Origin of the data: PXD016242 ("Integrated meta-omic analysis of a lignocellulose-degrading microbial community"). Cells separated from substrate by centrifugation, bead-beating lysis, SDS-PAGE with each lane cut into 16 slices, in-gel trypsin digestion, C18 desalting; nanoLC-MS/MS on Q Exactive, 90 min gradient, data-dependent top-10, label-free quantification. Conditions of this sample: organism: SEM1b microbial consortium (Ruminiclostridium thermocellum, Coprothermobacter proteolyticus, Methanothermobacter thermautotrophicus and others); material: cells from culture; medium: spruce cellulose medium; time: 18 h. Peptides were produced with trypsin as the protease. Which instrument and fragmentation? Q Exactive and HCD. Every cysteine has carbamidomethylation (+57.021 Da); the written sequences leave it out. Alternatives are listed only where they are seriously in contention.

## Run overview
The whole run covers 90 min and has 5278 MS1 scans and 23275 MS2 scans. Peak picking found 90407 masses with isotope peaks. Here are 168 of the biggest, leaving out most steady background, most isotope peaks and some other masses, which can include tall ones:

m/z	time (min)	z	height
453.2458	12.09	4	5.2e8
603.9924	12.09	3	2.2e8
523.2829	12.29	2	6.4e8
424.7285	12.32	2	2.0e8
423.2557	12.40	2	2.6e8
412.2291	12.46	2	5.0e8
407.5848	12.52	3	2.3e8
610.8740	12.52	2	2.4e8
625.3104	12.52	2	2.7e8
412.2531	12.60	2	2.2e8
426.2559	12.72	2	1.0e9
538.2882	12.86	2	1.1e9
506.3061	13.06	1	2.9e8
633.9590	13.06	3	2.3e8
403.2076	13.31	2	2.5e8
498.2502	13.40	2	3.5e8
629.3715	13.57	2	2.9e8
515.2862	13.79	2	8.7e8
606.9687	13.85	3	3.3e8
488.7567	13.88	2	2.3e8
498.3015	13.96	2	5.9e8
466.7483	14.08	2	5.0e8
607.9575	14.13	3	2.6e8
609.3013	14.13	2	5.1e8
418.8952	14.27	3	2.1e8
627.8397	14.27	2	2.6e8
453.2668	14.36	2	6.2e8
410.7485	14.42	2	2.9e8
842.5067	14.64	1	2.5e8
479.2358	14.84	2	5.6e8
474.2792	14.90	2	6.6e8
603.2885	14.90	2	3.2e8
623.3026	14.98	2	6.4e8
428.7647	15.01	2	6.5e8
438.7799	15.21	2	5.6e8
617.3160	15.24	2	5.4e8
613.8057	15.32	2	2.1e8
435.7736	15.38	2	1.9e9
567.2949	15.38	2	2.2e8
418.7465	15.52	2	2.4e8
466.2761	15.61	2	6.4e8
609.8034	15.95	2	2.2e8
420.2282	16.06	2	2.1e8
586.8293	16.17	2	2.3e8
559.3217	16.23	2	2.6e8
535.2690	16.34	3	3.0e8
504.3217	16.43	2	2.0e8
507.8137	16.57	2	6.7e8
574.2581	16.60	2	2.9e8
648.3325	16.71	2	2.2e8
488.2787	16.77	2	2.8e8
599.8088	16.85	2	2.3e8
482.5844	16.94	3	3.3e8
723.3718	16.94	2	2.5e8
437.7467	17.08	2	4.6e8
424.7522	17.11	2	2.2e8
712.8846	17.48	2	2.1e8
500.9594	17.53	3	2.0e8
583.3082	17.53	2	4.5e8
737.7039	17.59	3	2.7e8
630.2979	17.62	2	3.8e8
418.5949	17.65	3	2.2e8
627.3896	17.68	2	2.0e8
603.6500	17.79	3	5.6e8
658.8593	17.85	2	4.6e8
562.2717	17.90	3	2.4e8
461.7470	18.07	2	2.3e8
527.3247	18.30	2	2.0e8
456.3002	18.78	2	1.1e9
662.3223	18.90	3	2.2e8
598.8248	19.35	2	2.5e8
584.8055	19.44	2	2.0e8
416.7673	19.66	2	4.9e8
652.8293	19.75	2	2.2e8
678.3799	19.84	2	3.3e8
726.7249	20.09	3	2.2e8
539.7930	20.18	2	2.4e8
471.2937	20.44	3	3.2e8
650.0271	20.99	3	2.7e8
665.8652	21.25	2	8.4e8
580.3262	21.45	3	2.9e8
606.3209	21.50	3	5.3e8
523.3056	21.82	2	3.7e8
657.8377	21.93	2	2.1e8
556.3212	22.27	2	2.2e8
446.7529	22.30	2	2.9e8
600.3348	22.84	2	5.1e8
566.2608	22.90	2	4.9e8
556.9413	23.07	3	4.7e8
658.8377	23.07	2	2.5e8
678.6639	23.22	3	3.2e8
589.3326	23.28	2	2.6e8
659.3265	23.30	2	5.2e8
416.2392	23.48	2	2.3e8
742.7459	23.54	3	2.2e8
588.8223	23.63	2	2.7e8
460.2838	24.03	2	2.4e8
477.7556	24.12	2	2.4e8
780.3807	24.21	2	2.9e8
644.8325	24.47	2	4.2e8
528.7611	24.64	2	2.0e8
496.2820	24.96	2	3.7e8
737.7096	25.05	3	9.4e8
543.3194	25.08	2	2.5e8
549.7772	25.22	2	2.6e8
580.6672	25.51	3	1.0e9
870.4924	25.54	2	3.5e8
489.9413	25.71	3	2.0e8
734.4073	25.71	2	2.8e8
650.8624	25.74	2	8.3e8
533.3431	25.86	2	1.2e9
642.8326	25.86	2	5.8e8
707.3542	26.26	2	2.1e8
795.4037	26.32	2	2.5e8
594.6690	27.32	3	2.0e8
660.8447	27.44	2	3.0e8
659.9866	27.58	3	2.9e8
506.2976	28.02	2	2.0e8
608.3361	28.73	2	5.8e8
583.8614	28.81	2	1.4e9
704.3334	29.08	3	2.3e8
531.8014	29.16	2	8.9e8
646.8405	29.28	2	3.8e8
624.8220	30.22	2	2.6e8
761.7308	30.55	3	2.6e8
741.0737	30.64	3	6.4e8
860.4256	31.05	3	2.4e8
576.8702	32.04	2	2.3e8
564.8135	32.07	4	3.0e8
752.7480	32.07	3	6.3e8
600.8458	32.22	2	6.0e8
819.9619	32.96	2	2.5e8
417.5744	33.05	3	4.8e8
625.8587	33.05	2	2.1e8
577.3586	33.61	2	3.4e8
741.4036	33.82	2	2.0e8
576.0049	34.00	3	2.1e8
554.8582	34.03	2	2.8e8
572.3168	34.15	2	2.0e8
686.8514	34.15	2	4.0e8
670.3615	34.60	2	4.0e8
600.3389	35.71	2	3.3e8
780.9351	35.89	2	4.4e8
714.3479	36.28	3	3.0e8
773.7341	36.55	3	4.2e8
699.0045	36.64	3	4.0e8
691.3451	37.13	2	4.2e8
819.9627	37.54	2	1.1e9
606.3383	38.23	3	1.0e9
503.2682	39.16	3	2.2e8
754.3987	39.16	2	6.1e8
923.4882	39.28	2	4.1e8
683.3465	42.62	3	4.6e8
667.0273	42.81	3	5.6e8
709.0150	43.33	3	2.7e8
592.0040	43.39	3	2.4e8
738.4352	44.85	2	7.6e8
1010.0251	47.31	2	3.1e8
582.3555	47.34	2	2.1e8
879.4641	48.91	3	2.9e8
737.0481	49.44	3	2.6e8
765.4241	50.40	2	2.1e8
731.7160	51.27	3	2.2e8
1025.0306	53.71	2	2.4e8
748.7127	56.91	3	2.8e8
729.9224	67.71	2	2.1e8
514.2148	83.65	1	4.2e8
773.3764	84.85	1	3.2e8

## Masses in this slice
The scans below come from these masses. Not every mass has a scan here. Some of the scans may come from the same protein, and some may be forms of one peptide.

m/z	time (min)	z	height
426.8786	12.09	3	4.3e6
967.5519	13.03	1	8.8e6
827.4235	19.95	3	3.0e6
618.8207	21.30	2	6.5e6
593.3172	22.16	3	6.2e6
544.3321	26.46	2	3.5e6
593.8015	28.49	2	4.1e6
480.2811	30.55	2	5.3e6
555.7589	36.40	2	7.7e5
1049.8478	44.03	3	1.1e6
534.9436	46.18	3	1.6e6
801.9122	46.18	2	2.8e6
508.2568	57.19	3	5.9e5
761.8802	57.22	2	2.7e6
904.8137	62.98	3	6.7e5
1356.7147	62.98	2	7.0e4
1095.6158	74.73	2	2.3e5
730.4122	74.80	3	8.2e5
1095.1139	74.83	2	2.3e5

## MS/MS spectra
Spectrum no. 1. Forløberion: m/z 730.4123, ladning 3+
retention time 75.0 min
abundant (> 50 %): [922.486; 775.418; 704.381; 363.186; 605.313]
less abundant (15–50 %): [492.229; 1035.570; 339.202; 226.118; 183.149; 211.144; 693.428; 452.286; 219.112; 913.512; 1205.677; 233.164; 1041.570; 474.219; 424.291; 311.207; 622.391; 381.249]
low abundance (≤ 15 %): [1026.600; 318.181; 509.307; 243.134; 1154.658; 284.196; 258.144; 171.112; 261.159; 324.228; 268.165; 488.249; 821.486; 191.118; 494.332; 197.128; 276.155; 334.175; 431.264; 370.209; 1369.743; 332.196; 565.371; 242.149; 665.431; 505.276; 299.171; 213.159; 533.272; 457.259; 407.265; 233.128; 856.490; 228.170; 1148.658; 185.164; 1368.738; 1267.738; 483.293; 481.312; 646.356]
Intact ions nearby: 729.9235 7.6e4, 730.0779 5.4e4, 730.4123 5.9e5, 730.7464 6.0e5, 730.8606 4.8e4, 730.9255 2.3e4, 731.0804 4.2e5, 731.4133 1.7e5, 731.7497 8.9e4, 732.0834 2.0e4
Candidate peptides:
* GAPLLGLAGAYGLLFAVLESEK, almost certain
Source protein: Methylthioribose-1-phosphate isomerase (gcn, B5Y9H1, Coprothermobacter proteolyticus)
Interpreted peaks:
* 171.11 = LG internal
* 183.15 = PL-CO internal
* 185.16 = VL-CO internal
* 191.12 = FA-CO internal
* 211.14 = PL internal
* 213.16 = VL internal
* 219.11 = FA internal
* 226.12 = b3
* 233.16 = LF-CO internal
* 242.15 = GLA internal
* 243.13 = LE internal
* 258.14 = y2-H2O
* 261.16 = LF internal
* 276.16 = y2
* 284.20 = LLG internal
* 299.17 = GLAG internal
* 311.21 = a4
* 318.18 = FAV internal
* 324.23 = PLL internal
* 332.20 = LFA internal
* 334.18 = YGL internal
* 339.20 = b4
* 363.19 = y3
* 381.25 = PLLG internal
* 424.29 = a5
* 431.26 = GLLF internal
* 452.29 = b5
* 474.22 = y4-H2O
* 481.31 = a6
* 492.23 = y4
* 494.33 = PLLGL internal
* 509.31 = b6
* 565.37 = PLLGLA internal
* 605.31 = y5
* 622.39 = b7
* 665.43 = a8
* 693.43 = b8
* 704.38 = y6
* 775.42 = y7
* 821.49 = b10
* 922.49 = y8
* 1035.57 = y9
* 1041.57 = b12
* 1148.66 = y10
* 1154.66 = b13
* 1205.68 = y11
* 1267.74 = b14
* 1368.74 = y12
* 1369.74 = y12 isotope

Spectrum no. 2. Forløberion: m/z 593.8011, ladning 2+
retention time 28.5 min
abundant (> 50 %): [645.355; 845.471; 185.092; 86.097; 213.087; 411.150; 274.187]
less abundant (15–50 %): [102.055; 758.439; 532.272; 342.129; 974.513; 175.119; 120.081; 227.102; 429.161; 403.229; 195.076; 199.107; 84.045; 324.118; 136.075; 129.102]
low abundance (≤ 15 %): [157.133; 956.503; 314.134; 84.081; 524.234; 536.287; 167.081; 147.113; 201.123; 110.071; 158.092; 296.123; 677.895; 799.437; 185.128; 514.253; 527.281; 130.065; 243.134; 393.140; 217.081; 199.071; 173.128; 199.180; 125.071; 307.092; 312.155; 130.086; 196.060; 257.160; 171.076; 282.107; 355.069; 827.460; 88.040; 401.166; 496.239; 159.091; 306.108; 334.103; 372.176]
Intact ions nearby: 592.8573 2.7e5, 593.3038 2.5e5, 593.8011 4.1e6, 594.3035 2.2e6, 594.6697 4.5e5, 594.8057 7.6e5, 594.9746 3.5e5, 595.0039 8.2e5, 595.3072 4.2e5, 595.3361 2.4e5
Candidate peptides:
* DPESILEEVR, almost certain
Source protein: tRNA-2-methylthio-N(6)-dimethylallyladenosine synthase (miaB, B5Y8R7, Coprothermobacter proteolyticus)
Interpreted peaks:
* 84.05 = imm(E-H2O)
* 86.10 = imm(L/I)
* 88.04 = a1
* 102.06 = imm(E)
* 158.09 = y1-NH3
* 173.13 = SI-CO internal
* 175.12 = y1
* 185.09 = a2
* 195.08 = b2-H2O
* 199.07 = ES-H2O internal
* 199.11 = PE-CO internal
* 201.12 = SI internal
* 213.09 = b2
* 217.08 = ES internal
* 227.10 = PE internal
* 243.13 = LE internal
* 257.16 = y2-NH3
* 274.19 = y2
* 314.13 = a3
* 324.12 = b3-H2O
* 342.13 = b3
* 372.18 = LEE internal
* 401.17 = a4
* 403.23 = y3
* 411.15 = b4-H2O
* 429.16 = b4
* 524.23 = b5-H2O
* 527.28 = y9-H2O++
* 532.27 = y4
* 536.29 = y9++
* 645.36 = y5
* 758.44 = y6
* 827.46 = y7-H2O
* 845.47 = y7
* 956.50 = y8-H2O
* 974.51 = y8

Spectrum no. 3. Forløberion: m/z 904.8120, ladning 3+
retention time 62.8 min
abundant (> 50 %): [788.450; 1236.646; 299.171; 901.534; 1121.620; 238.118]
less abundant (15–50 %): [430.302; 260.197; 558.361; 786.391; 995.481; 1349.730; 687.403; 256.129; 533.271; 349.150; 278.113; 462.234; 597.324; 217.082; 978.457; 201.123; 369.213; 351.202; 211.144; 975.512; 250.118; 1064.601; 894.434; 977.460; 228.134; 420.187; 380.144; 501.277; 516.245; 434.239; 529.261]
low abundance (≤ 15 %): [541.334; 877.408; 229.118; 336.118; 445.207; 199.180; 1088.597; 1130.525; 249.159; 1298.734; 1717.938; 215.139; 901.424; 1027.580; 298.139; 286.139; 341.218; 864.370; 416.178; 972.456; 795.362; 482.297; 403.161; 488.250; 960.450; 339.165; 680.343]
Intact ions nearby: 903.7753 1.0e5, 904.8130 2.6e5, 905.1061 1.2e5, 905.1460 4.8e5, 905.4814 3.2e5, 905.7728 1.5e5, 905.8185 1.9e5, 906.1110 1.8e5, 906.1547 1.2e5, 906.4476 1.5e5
Candidate peptides:
* ALNYAFDVTPASLIDGYITEQGILK, almost certain
Source protein: Methylthioribose-1-phosphate isomerase (gcn, B5Y9H1, Coprothermobacter proteolyticus)
Interpreted peaks:
* 201.12 = VT internal
* 215.14 = IT internal
* 228.13 = LN internal
* 229.12 = ID internal
* 238.12 = PAS-H2O internal
* 250.12 = NY-CO internal
* 256.13 = PAS internal
* 260.20 = y2
* 278.11 = NY internal
* 286.14 = IDG internal
* 299.17 = b3
* 336.12 = DGY internal
* 349.15 = NYA internal
* 369.21 = VTPA internal
* 416.18 = TEQG internal
* 430.30 = y4
* 434.24 = a4
* 445.21 = b4-NH3
* 462.23 = b4
* 482.30 = PASLI internal
* 516.25 = b5-NH3
* 533.27 = b5
* 541.33 = y5-NH3
* 558.36 = y5
* 597.32 = PASLID internal
* 680.34 = b6
* 687.40 = y6
* 788.45 = y7
* 795.36 = b7
* 877.41 = b8-NH3
* 894.43 = b8
* 901.53 = y8
* 978.46 = b9-NH3
* 995.48 = b9
* 1064.60 = y9
* 1121.62 = y10
* 1236.65 = y11
* 1349.73 = y12
* 1717.94 = y16

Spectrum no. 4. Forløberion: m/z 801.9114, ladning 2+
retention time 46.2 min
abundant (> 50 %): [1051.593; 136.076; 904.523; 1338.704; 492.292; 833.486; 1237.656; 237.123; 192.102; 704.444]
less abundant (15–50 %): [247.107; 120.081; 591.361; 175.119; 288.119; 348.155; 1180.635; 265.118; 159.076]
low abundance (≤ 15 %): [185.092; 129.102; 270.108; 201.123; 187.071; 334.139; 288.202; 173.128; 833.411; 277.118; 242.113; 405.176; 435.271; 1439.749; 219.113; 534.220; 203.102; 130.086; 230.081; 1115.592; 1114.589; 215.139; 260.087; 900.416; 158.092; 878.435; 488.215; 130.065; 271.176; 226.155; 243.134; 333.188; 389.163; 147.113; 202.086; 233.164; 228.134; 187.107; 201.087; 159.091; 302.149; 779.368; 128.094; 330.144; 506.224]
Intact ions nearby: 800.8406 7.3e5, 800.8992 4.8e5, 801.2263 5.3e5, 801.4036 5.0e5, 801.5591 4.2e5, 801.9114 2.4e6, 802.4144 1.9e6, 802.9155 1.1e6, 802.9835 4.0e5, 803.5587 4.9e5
Candidate peptides:
* YTTGEFAELVGFIR, almost certain
Source protein: tRNA-2-methylthio-N(6)-dimethylallyladenosine synthase (miaB, B5Y8R7, Coprothermobacter proteolyticus)
Interpreted peaks:
* 120.08 = imm(F)
* 136.08 = imm(Y)
* 158.09 = y1-NH3
* 159.08 = TG internal
* 175.12 = y1
* 185.09 = TT-H2O internal
* 187.07 = GE internal
* 201.09 = AE internal
* 203.10 = TT internal
* 215.14 = EL-CO internal
* 219.11 = FA internal
* 237.12 = a2
* 243.13 = EL internal
* 247.11 = b2-H2O
* 265.12 = b2
* 270.11 = TGE-H2O internal
* 271.18 = y2-NH3
* 277.12 = EF internal
* 288.12 = TGE internal
* 288.20 = y2
* 334.14 = GEF internal
* 348.16 = b3-H2O
* 405.18 = b4-H2O
* 435.27 = y3
* 492.29 = y4
* 534.22 = b5-H2O
* 591.36 = y5
* 704.44 = y6
* 833.49 = y7
* 904.52 = y8
* 1051.59 = y9
* 1180.64 = y10
* 1237.66 = y11
* 1338.70 = y12
* 1439.75 = y13

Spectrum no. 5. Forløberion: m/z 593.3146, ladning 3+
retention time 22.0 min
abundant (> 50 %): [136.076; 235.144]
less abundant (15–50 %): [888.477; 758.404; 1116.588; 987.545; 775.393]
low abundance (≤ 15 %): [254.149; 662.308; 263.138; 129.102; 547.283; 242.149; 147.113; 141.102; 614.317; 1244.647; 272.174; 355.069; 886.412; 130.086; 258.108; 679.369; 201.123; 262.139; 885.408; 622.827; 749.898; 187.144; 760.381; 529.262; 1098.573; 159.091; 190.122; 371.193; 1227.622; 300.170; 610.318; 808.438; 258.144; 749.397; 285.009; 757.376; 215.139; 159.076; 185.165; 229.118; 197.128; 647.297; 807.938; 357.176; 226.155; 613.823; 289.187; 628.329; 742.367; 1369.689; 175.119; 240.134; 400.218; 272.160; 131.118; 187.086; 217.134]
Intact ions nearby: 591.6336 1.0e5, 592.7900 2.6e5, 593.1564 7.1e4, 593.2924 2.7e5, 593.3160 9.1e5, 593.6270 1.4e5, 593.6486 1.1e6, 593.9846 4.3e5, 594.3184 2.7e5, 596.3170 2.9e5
Candidate peptides:
* YVGTLQEVLIDREDK, almost certain
Source protein: tRNA-2-methylthio-N(6)-dimethylallyladenosine synthase (miaB, B5Y8R7, Coprothermobacter proteolyticus)
Interpreted peaks:
* 129.10 = y1-H2O
* 130.09 = y1-NH3
* 136.08 = imm(Y)
* 147.11 = y1
* 159.08 = GT internal
* 187.09 = y3-H2O++
* 187.14 = TL-CO internal
* 197.13 = TL-H2O internal
* 201.12 = EV-CO internal
* 215.14 = TL internal
* 229.12 = EV internal
* 235.14 = a2
* 240.13 = VGT-H2O internal
* 242.15 = LQ internal
* 254.15 = GTL-H2O internal
* 258.11 = QE internal
* 258.14 = VGT internal
* 262.14 = y2
* 263.14 = b2
* 272.16 = GTL internal
* 357.18 = QEV internal
* 371.19 = LQE internal
* 400.22 = GTLQ internal
* 547.28 = y4
* 613.82 = y10-H2O++
* 614.32 = y10-NH3++
* 622.83 = y10++
* 662.31 = y5
* 679.37 = y11++
* 749.40 = y13-H2O++
* 749.90 = b13-H2O++
* 757.38 = y6-H2O
* 758.40 = y13++
* 775.39 = y6
* 807.94 = y14++
* 808.44 = y14++ isotope
* 888.48 = y7
* 987.55 = y8
* 1098.57 = y9-H2O
* 1116.59 = y9
* 1227.62 = y10-NH3
* 1244.65 = y10

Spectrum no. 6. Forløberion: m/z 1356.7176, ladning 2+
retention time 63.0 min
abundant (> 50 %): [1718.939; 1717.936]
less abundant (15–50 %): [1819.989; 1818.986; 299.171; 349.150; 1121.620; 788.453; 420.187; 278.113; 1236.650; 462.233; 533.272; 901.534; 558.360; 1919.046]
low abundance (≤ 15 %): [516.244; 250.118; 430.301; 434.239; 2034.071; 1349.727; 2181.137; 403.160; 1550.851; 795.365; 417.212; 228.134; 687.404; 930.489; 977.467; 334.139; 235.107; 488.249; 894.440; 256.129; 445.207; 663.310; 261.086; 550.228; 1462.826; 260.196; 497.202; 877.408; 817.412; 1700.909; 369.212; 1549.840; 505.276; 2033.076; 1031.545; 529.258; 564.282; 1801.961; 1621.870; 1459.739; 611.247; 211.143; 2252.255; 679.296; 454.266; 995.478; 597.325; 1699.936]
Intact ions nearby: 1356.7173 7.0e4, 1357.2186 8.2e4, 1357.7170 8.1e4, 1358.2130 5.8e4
The same neutral mass as scan 3, at another charge and at about the same time. Shared peaks include scan 3's y5, y6, y7, y8, y10, y11, y12 and y16.
Candidate peptides:
* ALNYAFDVTPASLIDGYITEQGILK, highly likely
Source protein: Methylthioribose-1-phosphate isomerase (gcn, B5Y9H1, Coprothermobacter proteolyticus)
Interpreted peaks:
* 228.13 = LN internal
* 235.11 = YA internal
* 250.12 = NY-CO internal
* 256.13 = PAS internal
* 260.20 = y2
* 278.11 = NY internal
* 299.17 = b3
* 334.14 = AFD internal
* 349.15 = NYA internal
* 369.21 = VTPA internal
* 430.30 = y4
* 434.24 = a4
* 445.21 = b4-NH3
* 462.23 = b4
* 497.20 = YAFD internal
* 505.28 = a5
* 516.24 = b5-NH3
* 533.27 = b5
* 558.36 = y5
* 597.33 = PASLID internal
* 663.31 = b6-NH3
* 687.40 = y6
* 788.45 = y7
* 795.37 = b7
* 877.41 = b8-NH3
* 894.44 = b8
* 901.53 = y8
* 977.47 = b9-H2O
* 995.48 = b9
* 1121.62 = y10
* 1236.65 = y11
* 1349.73 = y12
* 1459.74 = b14-NH3
* 1462.83 = y13
* 1549.84 = y14
* 1699.94 = y16-H2O
* 1700.91 = y16-NH3
* 1717.94 = y16
* 1718.94 = y16 isotope
* 1801.96 = y17-NH3
* 1818.99 = y17
* 1819.99 = y17 isotope
* 2033.08 = y19

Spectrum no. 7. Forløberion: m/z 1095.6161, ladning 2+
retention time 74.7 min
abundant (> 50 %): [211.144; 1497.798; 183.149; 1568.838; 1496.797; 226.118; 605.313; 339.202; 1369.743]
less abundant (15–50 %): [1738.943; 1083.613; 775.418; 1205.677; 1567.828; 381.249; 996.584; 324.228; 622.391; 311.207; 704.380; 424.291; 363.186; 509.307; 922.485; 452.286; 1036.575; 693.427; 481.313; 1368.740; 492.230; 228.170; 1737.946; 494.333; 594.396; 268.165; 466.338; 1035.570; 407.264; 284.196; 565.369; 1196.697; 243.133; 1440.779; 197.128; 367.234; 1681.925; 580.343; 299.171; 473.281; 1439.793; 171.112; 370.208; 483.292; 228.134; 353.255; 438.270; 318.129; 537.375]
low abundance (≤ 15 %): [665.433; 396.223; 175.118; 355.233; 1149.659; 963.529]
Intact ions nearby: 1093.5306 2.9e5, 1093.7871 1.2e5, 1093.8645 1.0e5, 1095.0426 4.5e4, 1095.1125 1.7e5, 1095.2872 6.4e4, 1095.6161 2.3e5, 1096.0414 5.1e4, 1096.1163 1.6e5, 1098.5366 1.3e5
Candidate peptides:
* GAPLLGLAGAYGLLFAVLESEK at M+1, almost certain
Source protein: Methylthioribose-1-phosphate isomerase (gcn, B5Y9H1, Coprothermobacter proteolyticus)
Interpreted peaks:
* 226.12 = b3
* 284.20 = LLG internal
* 299.17 = GLAG internal
* 311.21 = a4
* 324.23 = PLL internal
* 339.20 = b4
* 355.23 = LGLA internal
* 363.19 = y3
* 381.25 = PLLG internal
* 424.29 = a5
* 452.29 = b5
* 481.31 = a6
* 492.23 = y4
* 494.33 = PLLGL internal
* 509.31 = b6
* 565.37 = PLLGLA internal
* 594.40 = a7
* 605.31 = y5
* 622.39 = b7
* 665.43 = a8
* 693.43 = b8
* 704.38 = y6
* 775.42 = y7
* 922.49 = y8
* 1035.57 = y9
* 1036.58 = y9 isotope
* 1205.68 = y11
* 1368.74 = y12
* 1369.74 = y12 isotope
* 1496.80 = y14
* 1497.80 = y14 isotope
* 1567.83 = y15
* 1568.84 = y15 isotope
* 1737.95 = y17
* 1738.94 = y17 isotope

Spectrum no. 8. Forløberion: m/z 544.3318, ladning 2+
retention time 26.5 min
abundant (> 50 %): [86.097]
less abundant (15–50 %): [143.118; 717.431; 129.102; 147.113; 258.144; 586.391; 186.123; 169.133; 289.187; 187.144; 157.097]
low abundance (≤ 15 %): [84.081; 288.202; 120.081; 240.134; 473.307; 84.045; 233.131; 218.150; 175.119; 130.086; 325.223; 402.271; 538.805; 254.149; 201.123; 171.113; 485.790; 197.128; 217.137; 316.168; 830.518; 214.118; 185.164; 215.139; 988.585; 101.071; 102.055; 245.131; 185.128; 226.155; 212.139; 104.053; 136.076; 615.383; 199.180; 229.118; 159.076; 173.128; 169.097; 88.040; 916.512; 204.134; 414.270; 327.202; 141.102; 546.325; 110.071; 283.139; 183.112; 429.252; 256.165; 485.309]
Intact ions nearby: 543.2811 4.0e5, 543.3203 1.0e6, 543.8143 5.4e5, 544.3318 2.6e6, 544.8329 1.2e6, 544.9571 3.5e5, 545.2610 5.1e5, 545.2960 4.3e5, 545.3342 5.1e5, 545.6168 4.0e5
Candidate peptides:
* VGTLMLAIAAK, almost certain
Source protein: Methylthioribose-1-phosphate isomerase (gcn, B5Y9H1, Coprothermobacter proteolyticus)
Interpreted peaks:
* 84.08 = imm(K-NH3)
* 86.10 = imm(L/I)
* 104.05 = imm(M)
* 129.10 = a2
* 130.09 = y1-NH3
* 147.11 = y1
* 157.10 = b2
* 159.08 = GT internal
* 185.13 = LA internal
* 187.14 = TL-CO internal
* 197.13 = TL-H2O internal
* 201.12 = y2-NH3
* 215.14 = TL internal
* 217.14 = LM-CO internal
* 218.15 = y2
* 240.13 = b3-H2O
* 245.13 = LM internal
* 256.17 = AIA internal
* 258.14 = b3
* 289.19 = y3
* 316.17 = MLA internal
* 327.20 = AIAA internal
* 402.27 = y4
* 429.25 = LMLA internal
* 473.31 = y5
* 485.79 = y10-H2O++
* 586.39 = y6
* 717.43 = y7
* 830.52 = y8
* 988.59 = y10

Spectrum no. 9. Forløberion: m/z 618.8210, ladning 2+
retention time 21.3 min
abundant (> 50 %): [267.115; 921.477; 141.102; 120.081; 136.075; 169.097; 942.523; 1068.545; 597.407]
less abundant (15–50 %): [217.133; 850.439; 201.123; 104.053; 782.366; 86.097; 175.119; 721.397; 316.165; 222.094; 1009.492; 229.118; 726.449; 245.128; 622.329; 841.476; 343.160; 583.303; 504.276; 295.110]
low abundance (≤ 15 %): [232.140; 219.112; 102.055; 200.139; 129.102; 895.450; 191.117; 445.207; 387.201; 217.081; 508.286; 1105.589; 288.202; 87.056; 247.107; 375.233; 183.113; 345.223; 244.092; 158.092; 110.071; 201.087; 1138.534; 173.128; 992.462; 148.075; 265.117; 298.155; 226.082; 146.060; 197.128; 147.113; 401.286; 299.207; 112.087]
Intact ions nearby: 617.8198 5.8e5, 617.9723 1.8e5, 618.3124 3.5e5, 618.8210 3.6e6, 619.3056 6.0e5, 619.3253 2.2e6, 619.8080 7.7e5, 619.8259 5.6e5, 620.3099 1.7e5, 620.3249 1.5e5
Candidate peptides:
* APFAEVNYIGR, almost certain
Source protein: Methylthioribose-1-phosphate isomerase (gcn, B5Y9H1, Coprothermobacter proteolyticus)
Interpreted peaks:
* 86.10 = imm(L/I)
* 87.06 = imm(N)
* 102.06 = imm(E)
* 112.09 = imm(R-NH3)
* 120.08 = imm(F)
* 136.08 = imm(Y)
* 141.10 = a2
* 158.09 = y1-NH3
* 169.10 = b2
* 175.12 = y1
* 191.12 = FA-CO internal
* 201.09 = AE internal
* 201.12 = EV-CO internal
* 217.13 = PF-CO internal
* 219.11 = FA internal
* 229.12 = EV internal
* 232.14 = y2
* 245.13 = PF internal
* 298.16 = b3-H2O
* 316.17 = b3
* 343.16 = EVN internal
* 345.22 = y3
* 387.20 = b4
* 445.21 = PFAE internal
* 508.29 = y4
* 583.30 = y10++
* 622.33 = y5
* 721.40 = y6
* 850.44 = y7
* 921.48 = y8
* 1068.55 = y9

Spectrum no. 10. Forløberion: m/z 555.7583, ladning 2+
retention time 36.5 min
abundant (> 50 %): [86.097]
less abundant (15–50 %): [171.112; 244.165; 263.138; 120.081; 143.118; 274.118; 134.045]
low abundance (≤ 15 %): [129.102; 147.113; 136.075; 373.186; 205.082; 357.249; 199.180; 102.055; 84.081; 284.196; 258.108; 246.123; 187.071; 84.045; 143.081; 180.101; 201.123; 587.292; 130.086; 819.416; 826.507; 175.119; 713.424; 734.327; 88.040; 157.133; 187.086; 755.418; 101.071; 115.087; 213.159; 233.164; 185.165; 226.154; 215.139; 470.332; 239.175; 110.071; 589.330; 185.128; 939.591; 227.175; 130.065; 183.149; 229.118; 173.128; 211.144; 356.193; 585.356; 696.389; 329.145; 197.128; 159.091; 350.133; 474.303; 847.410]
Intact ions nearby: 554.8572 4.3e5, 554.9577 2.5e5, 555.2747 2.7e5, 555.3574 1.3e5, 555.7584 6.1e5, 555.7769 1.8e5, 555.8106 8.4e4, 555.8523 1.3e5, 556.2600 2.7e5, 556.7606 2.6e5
Candidate peptides:
* SWVLYGEAAD, less likely
Source protein: tRNA-2-methylthio-N(6)-dimethylallyladenosine synthase (miaB, B5Y8R7, Coprothermobacter proteolyticus), if the peptide is right
Interpreted peaks:
* 84.05 = imm(E-H2O)
* 86.10 = imm(L/I)
* 88.04 = imm(D)
* 102.06 = imm(E)
* 134.05 = y1
* 136.08 = imm(Y)
* 159.09 = imm(W)
* 187.07 = y2-H2O
* 205.08 = y2
* 246.12 = a2
* 258.11 = y3-H2O
* 274.12 = b2
* 329.15 = GEAA internal
* 350.13 = YGE internal
* 373.19 = b3

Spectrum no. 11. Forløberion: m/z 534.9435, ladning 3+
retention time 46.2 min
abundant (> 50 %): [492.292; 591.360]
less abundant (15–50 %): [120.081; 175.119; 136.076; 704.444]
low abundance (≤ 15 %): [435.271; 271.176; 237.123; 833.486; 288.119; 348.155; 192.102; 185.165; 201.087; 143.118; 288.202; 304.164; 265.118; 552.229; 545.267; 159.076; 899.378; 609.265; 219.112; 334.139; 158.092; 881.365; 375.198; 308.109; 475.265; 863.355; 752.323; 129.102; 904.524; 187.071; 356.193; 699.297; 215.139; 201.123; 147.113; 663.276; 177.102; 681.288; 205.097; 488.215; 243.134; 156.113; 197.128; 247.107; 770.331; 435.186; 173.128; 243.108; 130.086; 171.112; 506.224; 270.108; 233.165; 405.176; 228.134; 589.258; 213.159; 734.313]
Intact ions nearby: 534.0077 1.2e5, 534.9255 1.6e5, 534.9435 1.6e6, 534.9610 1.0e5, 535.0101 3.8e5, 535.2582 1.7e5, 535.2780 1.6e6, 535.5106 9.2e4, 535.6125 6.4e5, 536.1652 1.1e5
The same neutral mass as scan 4, in a different charge state and at about the same time. Shared peaks include that scan's y1, y2, y3, y4, y5, y6, y7 and y8.
Candidate peptides:
* YTTGEFAELVGFIR, almost certain
Source protein: tRNA-2-methylthio-N(6)-dimethylallyladenosine synthase (miaB, B5Y8R7, Coprothermobacter proteolyticus)
Interpreted peaks:
* 120.08 = imm(F)
* 136.08 = imm(Y)
* 158.09 = y1-NH3
* 159.08 = TG internal
* 175.12 = y1
* 177.10 = GF-CO internal
* 185.17 = LV-CO internal
* 187.07 = GE internal
* 201.09 = AE internal
* 205.10 = GF internal
* 213.16 = LV internal
* 215.14 = EL-CO internal
* 219.11 = FA internal
* 237.12 = a2
* 243.13 = EL internal
* 247.11 = b2-H2O
* 265.12 = b2
* 270.11 = TGE-H2O internal
* 271.18 = y2-NH3
* 288.12 = TGE internal
* 288.20 = y2
* 304.16 = VGF internal
* 334.14 = GEF internal
* 348.16 = b3-H2O
* 405.18 = b4-H2O
* 435.19 = TGEF internal
* 435.27 = y3
* 475.27 = y4-NH3
* 492.29 = y4
* 552.23 = b5
* 591.36 = y5
* 681.29 = b6-H2O
* 699.30 = b6
* 704.44 = y6
* 752.32 = b7-H2O
* 770.33 = b7
* 833.49 = y7
* 881.37 = b8-H2O
* 899.38 = b8
* 904.52 = y8

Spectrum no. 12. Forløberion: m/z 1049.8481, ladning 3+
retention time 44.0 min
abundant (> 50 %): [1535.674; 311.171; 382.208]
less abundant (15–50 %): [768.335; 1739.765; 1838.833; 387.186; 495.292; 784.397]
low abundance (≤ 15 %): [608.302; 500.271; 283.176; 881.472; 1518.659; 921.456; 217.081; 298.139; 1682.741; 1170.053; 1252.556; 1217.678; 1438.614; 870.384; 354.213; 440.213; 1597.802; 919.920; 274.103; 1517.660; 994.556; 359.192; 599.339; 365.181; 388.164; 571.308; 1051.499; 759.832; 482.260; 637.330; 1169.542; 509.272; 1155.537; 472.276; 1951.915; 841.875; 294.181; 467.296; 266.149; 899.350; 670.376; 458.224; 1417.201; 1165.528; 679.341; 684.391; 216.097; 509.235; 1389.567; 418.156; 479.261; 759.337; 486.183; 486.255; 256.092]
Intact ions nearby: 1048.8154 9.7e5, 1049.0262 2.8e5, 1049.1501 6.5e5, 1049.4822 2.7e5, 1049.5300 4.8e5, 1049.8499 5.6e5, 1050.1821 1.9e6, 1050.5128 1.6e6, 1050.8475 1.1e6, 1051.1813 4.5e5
Candidate peptides:
* ESVPNVAIGTDLIVGFPGESDEHFQNTFK, almost certain
Source protein: tRNA-2-methylthio-N(6)-dimethylallyladenosine synthase (miaB, B5Y8R7, Coprothermobacter proteolyticus)
Interpreted peaks:
* 216.10 = NT internal
* 217.08 = b2
* 256.09 = GTD-H2O internal
* 274.10 = GTD internal
* 294.18 = y2
* 298.14 = b3-H2O
* 311.17 = VPN internal
* 382.21 = PNVA internal
* 387.19 = IGTD internal
* 486.18 = PGESD internal
* 495.29 = PNVAI internal
* 509.24 = b5-H2O
* 509.27 = y4
* 608.30 = b6-H2O
* 637.33 = y5
* 679.34 = b7-H2O
* 759.34 = y13-H2O++
* 759.83 = y13-NH3++
* 768.34 = y13++
* 784.40 = y6
* 841.88 = y14++
* 870.38 = y15++
* 919.92 = y16++
* 921.46 = y7
* 1165.53 = y9
* 1169.54 = y21++
* 1170.05 = y21++ isotope
* 1252.56 = y10
* 1438.61 = y12
* 1517.66 = y13-H2O
* 1518.66 = y13-NH3
* 1535.67 = y13
* 1682.74 = y14
* 1739.77 = y15
* 1838.83 = y16
* 1951.92 = y17

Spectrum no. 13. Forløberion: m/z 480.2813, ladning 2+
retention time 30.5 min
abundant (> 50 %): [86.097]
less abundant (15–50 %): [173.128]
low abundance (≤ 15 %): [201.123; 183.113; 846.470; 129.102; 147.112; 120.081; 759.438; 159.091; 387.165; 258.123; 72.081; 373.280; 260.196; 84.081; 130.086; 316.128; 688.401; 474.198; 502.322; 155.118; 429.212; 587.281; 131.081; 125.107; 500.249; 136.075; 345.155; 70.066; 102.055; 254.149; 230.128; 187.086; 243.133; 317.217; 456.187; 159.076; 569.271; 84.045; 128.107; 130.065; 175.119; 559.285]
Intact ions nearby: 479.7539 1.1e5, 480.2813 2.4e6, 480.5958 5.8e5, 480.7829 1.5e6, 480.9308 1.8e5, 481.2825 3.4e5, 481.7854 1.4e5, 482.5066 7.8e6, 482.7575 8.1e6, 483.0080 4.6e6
Candidate peptides:
* LSAWELLK, almost certain
Source protein: Methylthioribose-1-phosphate isomerase (gcn, B5Y9H1, Coprothermobacter proteolyticus)
Interpreted peaks:
* 84.05 = imm(E-H2O)
* 84.08 = imm(K-NH3)
* 86.10 = imm(L/I)
* 102.06 = imm(E)
* 129.10 = y1-H2O
* 130.09 = y1-NH3
* 131.08 = SA-CO internal
* 147.11 = y1
* 159.08 = SA internal
* 159.09 = imm(W)
* 173.13 = a2
* 183.11 = b2-H2O
* 201.12 = b2
* 230.13 = AW-CO internal
* 243.13 = EL internal
* 254.15 = b3-H2O
* 258.12 = AW internal
* 260.20 = y2
* 316.13 = WE internal
* 345.16 = SAW internal
* 373.28 = y3
* 387.17 = AWE internal
* 429.21 = WEL internal
* 474.20 = SAWE internal
* 500.25 = AWEL internal
* 502.32 = y4
* 559.29 = a5
* 569.27 = b5-H2O
* 587.28 = b5
* 688.40 = y5
* 759.44 = y6
* 846.47 = y7

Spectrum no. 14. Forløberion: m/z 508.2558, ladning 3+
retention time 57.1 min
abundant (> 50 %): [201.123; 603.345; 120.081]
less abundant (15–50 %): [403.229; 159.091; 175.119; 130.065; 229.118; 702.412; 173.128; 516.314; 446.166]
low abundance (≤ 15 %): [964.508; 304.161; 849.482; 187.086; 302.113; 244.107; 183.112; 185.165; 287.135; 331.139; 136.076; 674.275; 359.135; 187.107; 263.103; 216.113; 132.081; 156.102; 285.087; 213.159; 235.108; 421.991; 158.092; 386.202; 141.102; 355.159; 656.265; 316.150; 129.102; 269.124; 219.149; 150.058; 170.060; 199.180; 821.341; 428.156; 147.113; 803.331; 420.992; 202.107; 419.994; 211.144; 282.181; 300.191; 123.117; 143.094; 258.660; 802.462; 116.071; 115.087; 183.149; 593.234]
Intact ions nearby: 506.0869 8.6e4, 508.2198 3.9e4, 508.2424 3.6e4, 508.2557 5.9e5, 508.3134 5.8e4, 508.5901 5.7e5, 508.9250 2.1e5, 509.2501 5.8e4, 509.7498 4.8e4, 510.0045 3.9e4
Candidate peptides:
* DLSGWDFVSLVER, almost certain
Source protein: tRNA-2-methylthio-N(6)-dimethylallyladenosine synthase (miaB, B5Y8R7, Coprothermobacter proteolyticus)
Interpreted peaks:
* 120.08 = imm(F)
* 158.09 = y1-NH3
* 159.09 = imm(W)
* 175.12 = y1
* 185.17 = LV-CO internal
* 187.11 = VS internal
* 201.12 = a2
* 213.16 = LV internal
* 216.11 = GW-CO internal
* 229.12 = b2
* 235.11 = DF-CO internal
* 244.11 = GW internal
* 258.66 = y4++
* 263.10 = DF internal
* 282.18 = VSL-H2O internal
* 287.14 = y2-NH3
* 300.19 = VSL internal
* 302.11 = WD internal
* 304.16 = y2
* 316.15 = b3
* 331.14 = SGW internal
* 355.16 = b4-H2O
* 359.14 = GWD internal
* 386.20 = y3-NH3
* 403.23 = y3
* 446.17 = SGWD internal
* 516.31 = y4
* 603.35 = y5
* 656.27 = b6-H2O
* 674.28 = b6
* 702.41 = y6
* 803.33 = b7-H2O
* 821.34 = b7
* 849.48 = y7
* 964.51 = y8

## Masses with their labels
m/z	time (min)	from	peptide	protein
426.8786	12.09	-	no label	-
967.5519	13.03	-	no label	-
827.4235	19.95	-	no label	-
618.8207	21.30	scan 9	APFAEVNYIGR	gcn
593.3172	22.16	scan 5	YVGTLQEVLIDREDK	miaB
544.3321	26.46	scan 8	VGTLMLAIAAK	gcn
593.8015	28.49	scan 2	DPESILEEVR	miaB
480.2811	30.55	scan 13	LSAWELLK	gcn
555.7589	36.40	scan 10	SWVLYGEAAD (only a guess)	miaB, if the peptide is right
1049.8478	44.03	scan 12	ESVPNVAIGTDLIVGFPGESDEHFQNTFK	miaB
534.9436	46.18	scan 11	YTTGEFAELVGFIR	miaB
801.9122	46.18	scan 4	YTTGEFAELVGFIR	miaB
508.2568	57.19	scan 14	DLSGWDFVSLVER	miaB
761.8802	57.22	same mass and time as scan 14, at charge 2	DLSGWDFVSLVER	miaB
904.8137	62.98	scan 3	ALNYAFDVTPASLIDGYITEQGILK	gcn
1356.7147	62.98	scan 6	ALNYAFDVTPASLIDGYITEQGILK	gcn
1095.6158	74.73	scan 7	GAPLLGLAGAYGLLFAVLESEK at M+1	gcn
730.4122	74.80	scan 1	GAPLLGLAGAYGLLFAVLESEK	gcn
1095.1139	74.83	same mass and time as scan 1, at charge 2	GAPLLGLAGAYGLLFAVLESEK	gcn

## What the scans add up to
- Scans 1, 3, 6, 7, 8, 9 and 13: 5 peptides of Methylthioribose-1-phosphate isomerase (gcn, B5Y9H1, Coprothermobacter proteolyticus). These scans cover residues 48-69, 197-204, 246-256 and 306-341 of its 341 residues.
- Scans 2, 4, 5, 11, 12 and 14: 5 peptides of tRNA-2-methylthio-N(6)-dimethylallyladenosine synthase (miaB, B5Y8R7, Coprothermobacter proteolyticus). These scans cover residues 164-173, 196-208, 265-307 and 365-379 of its 426 residues. Scan 10 may belong here too.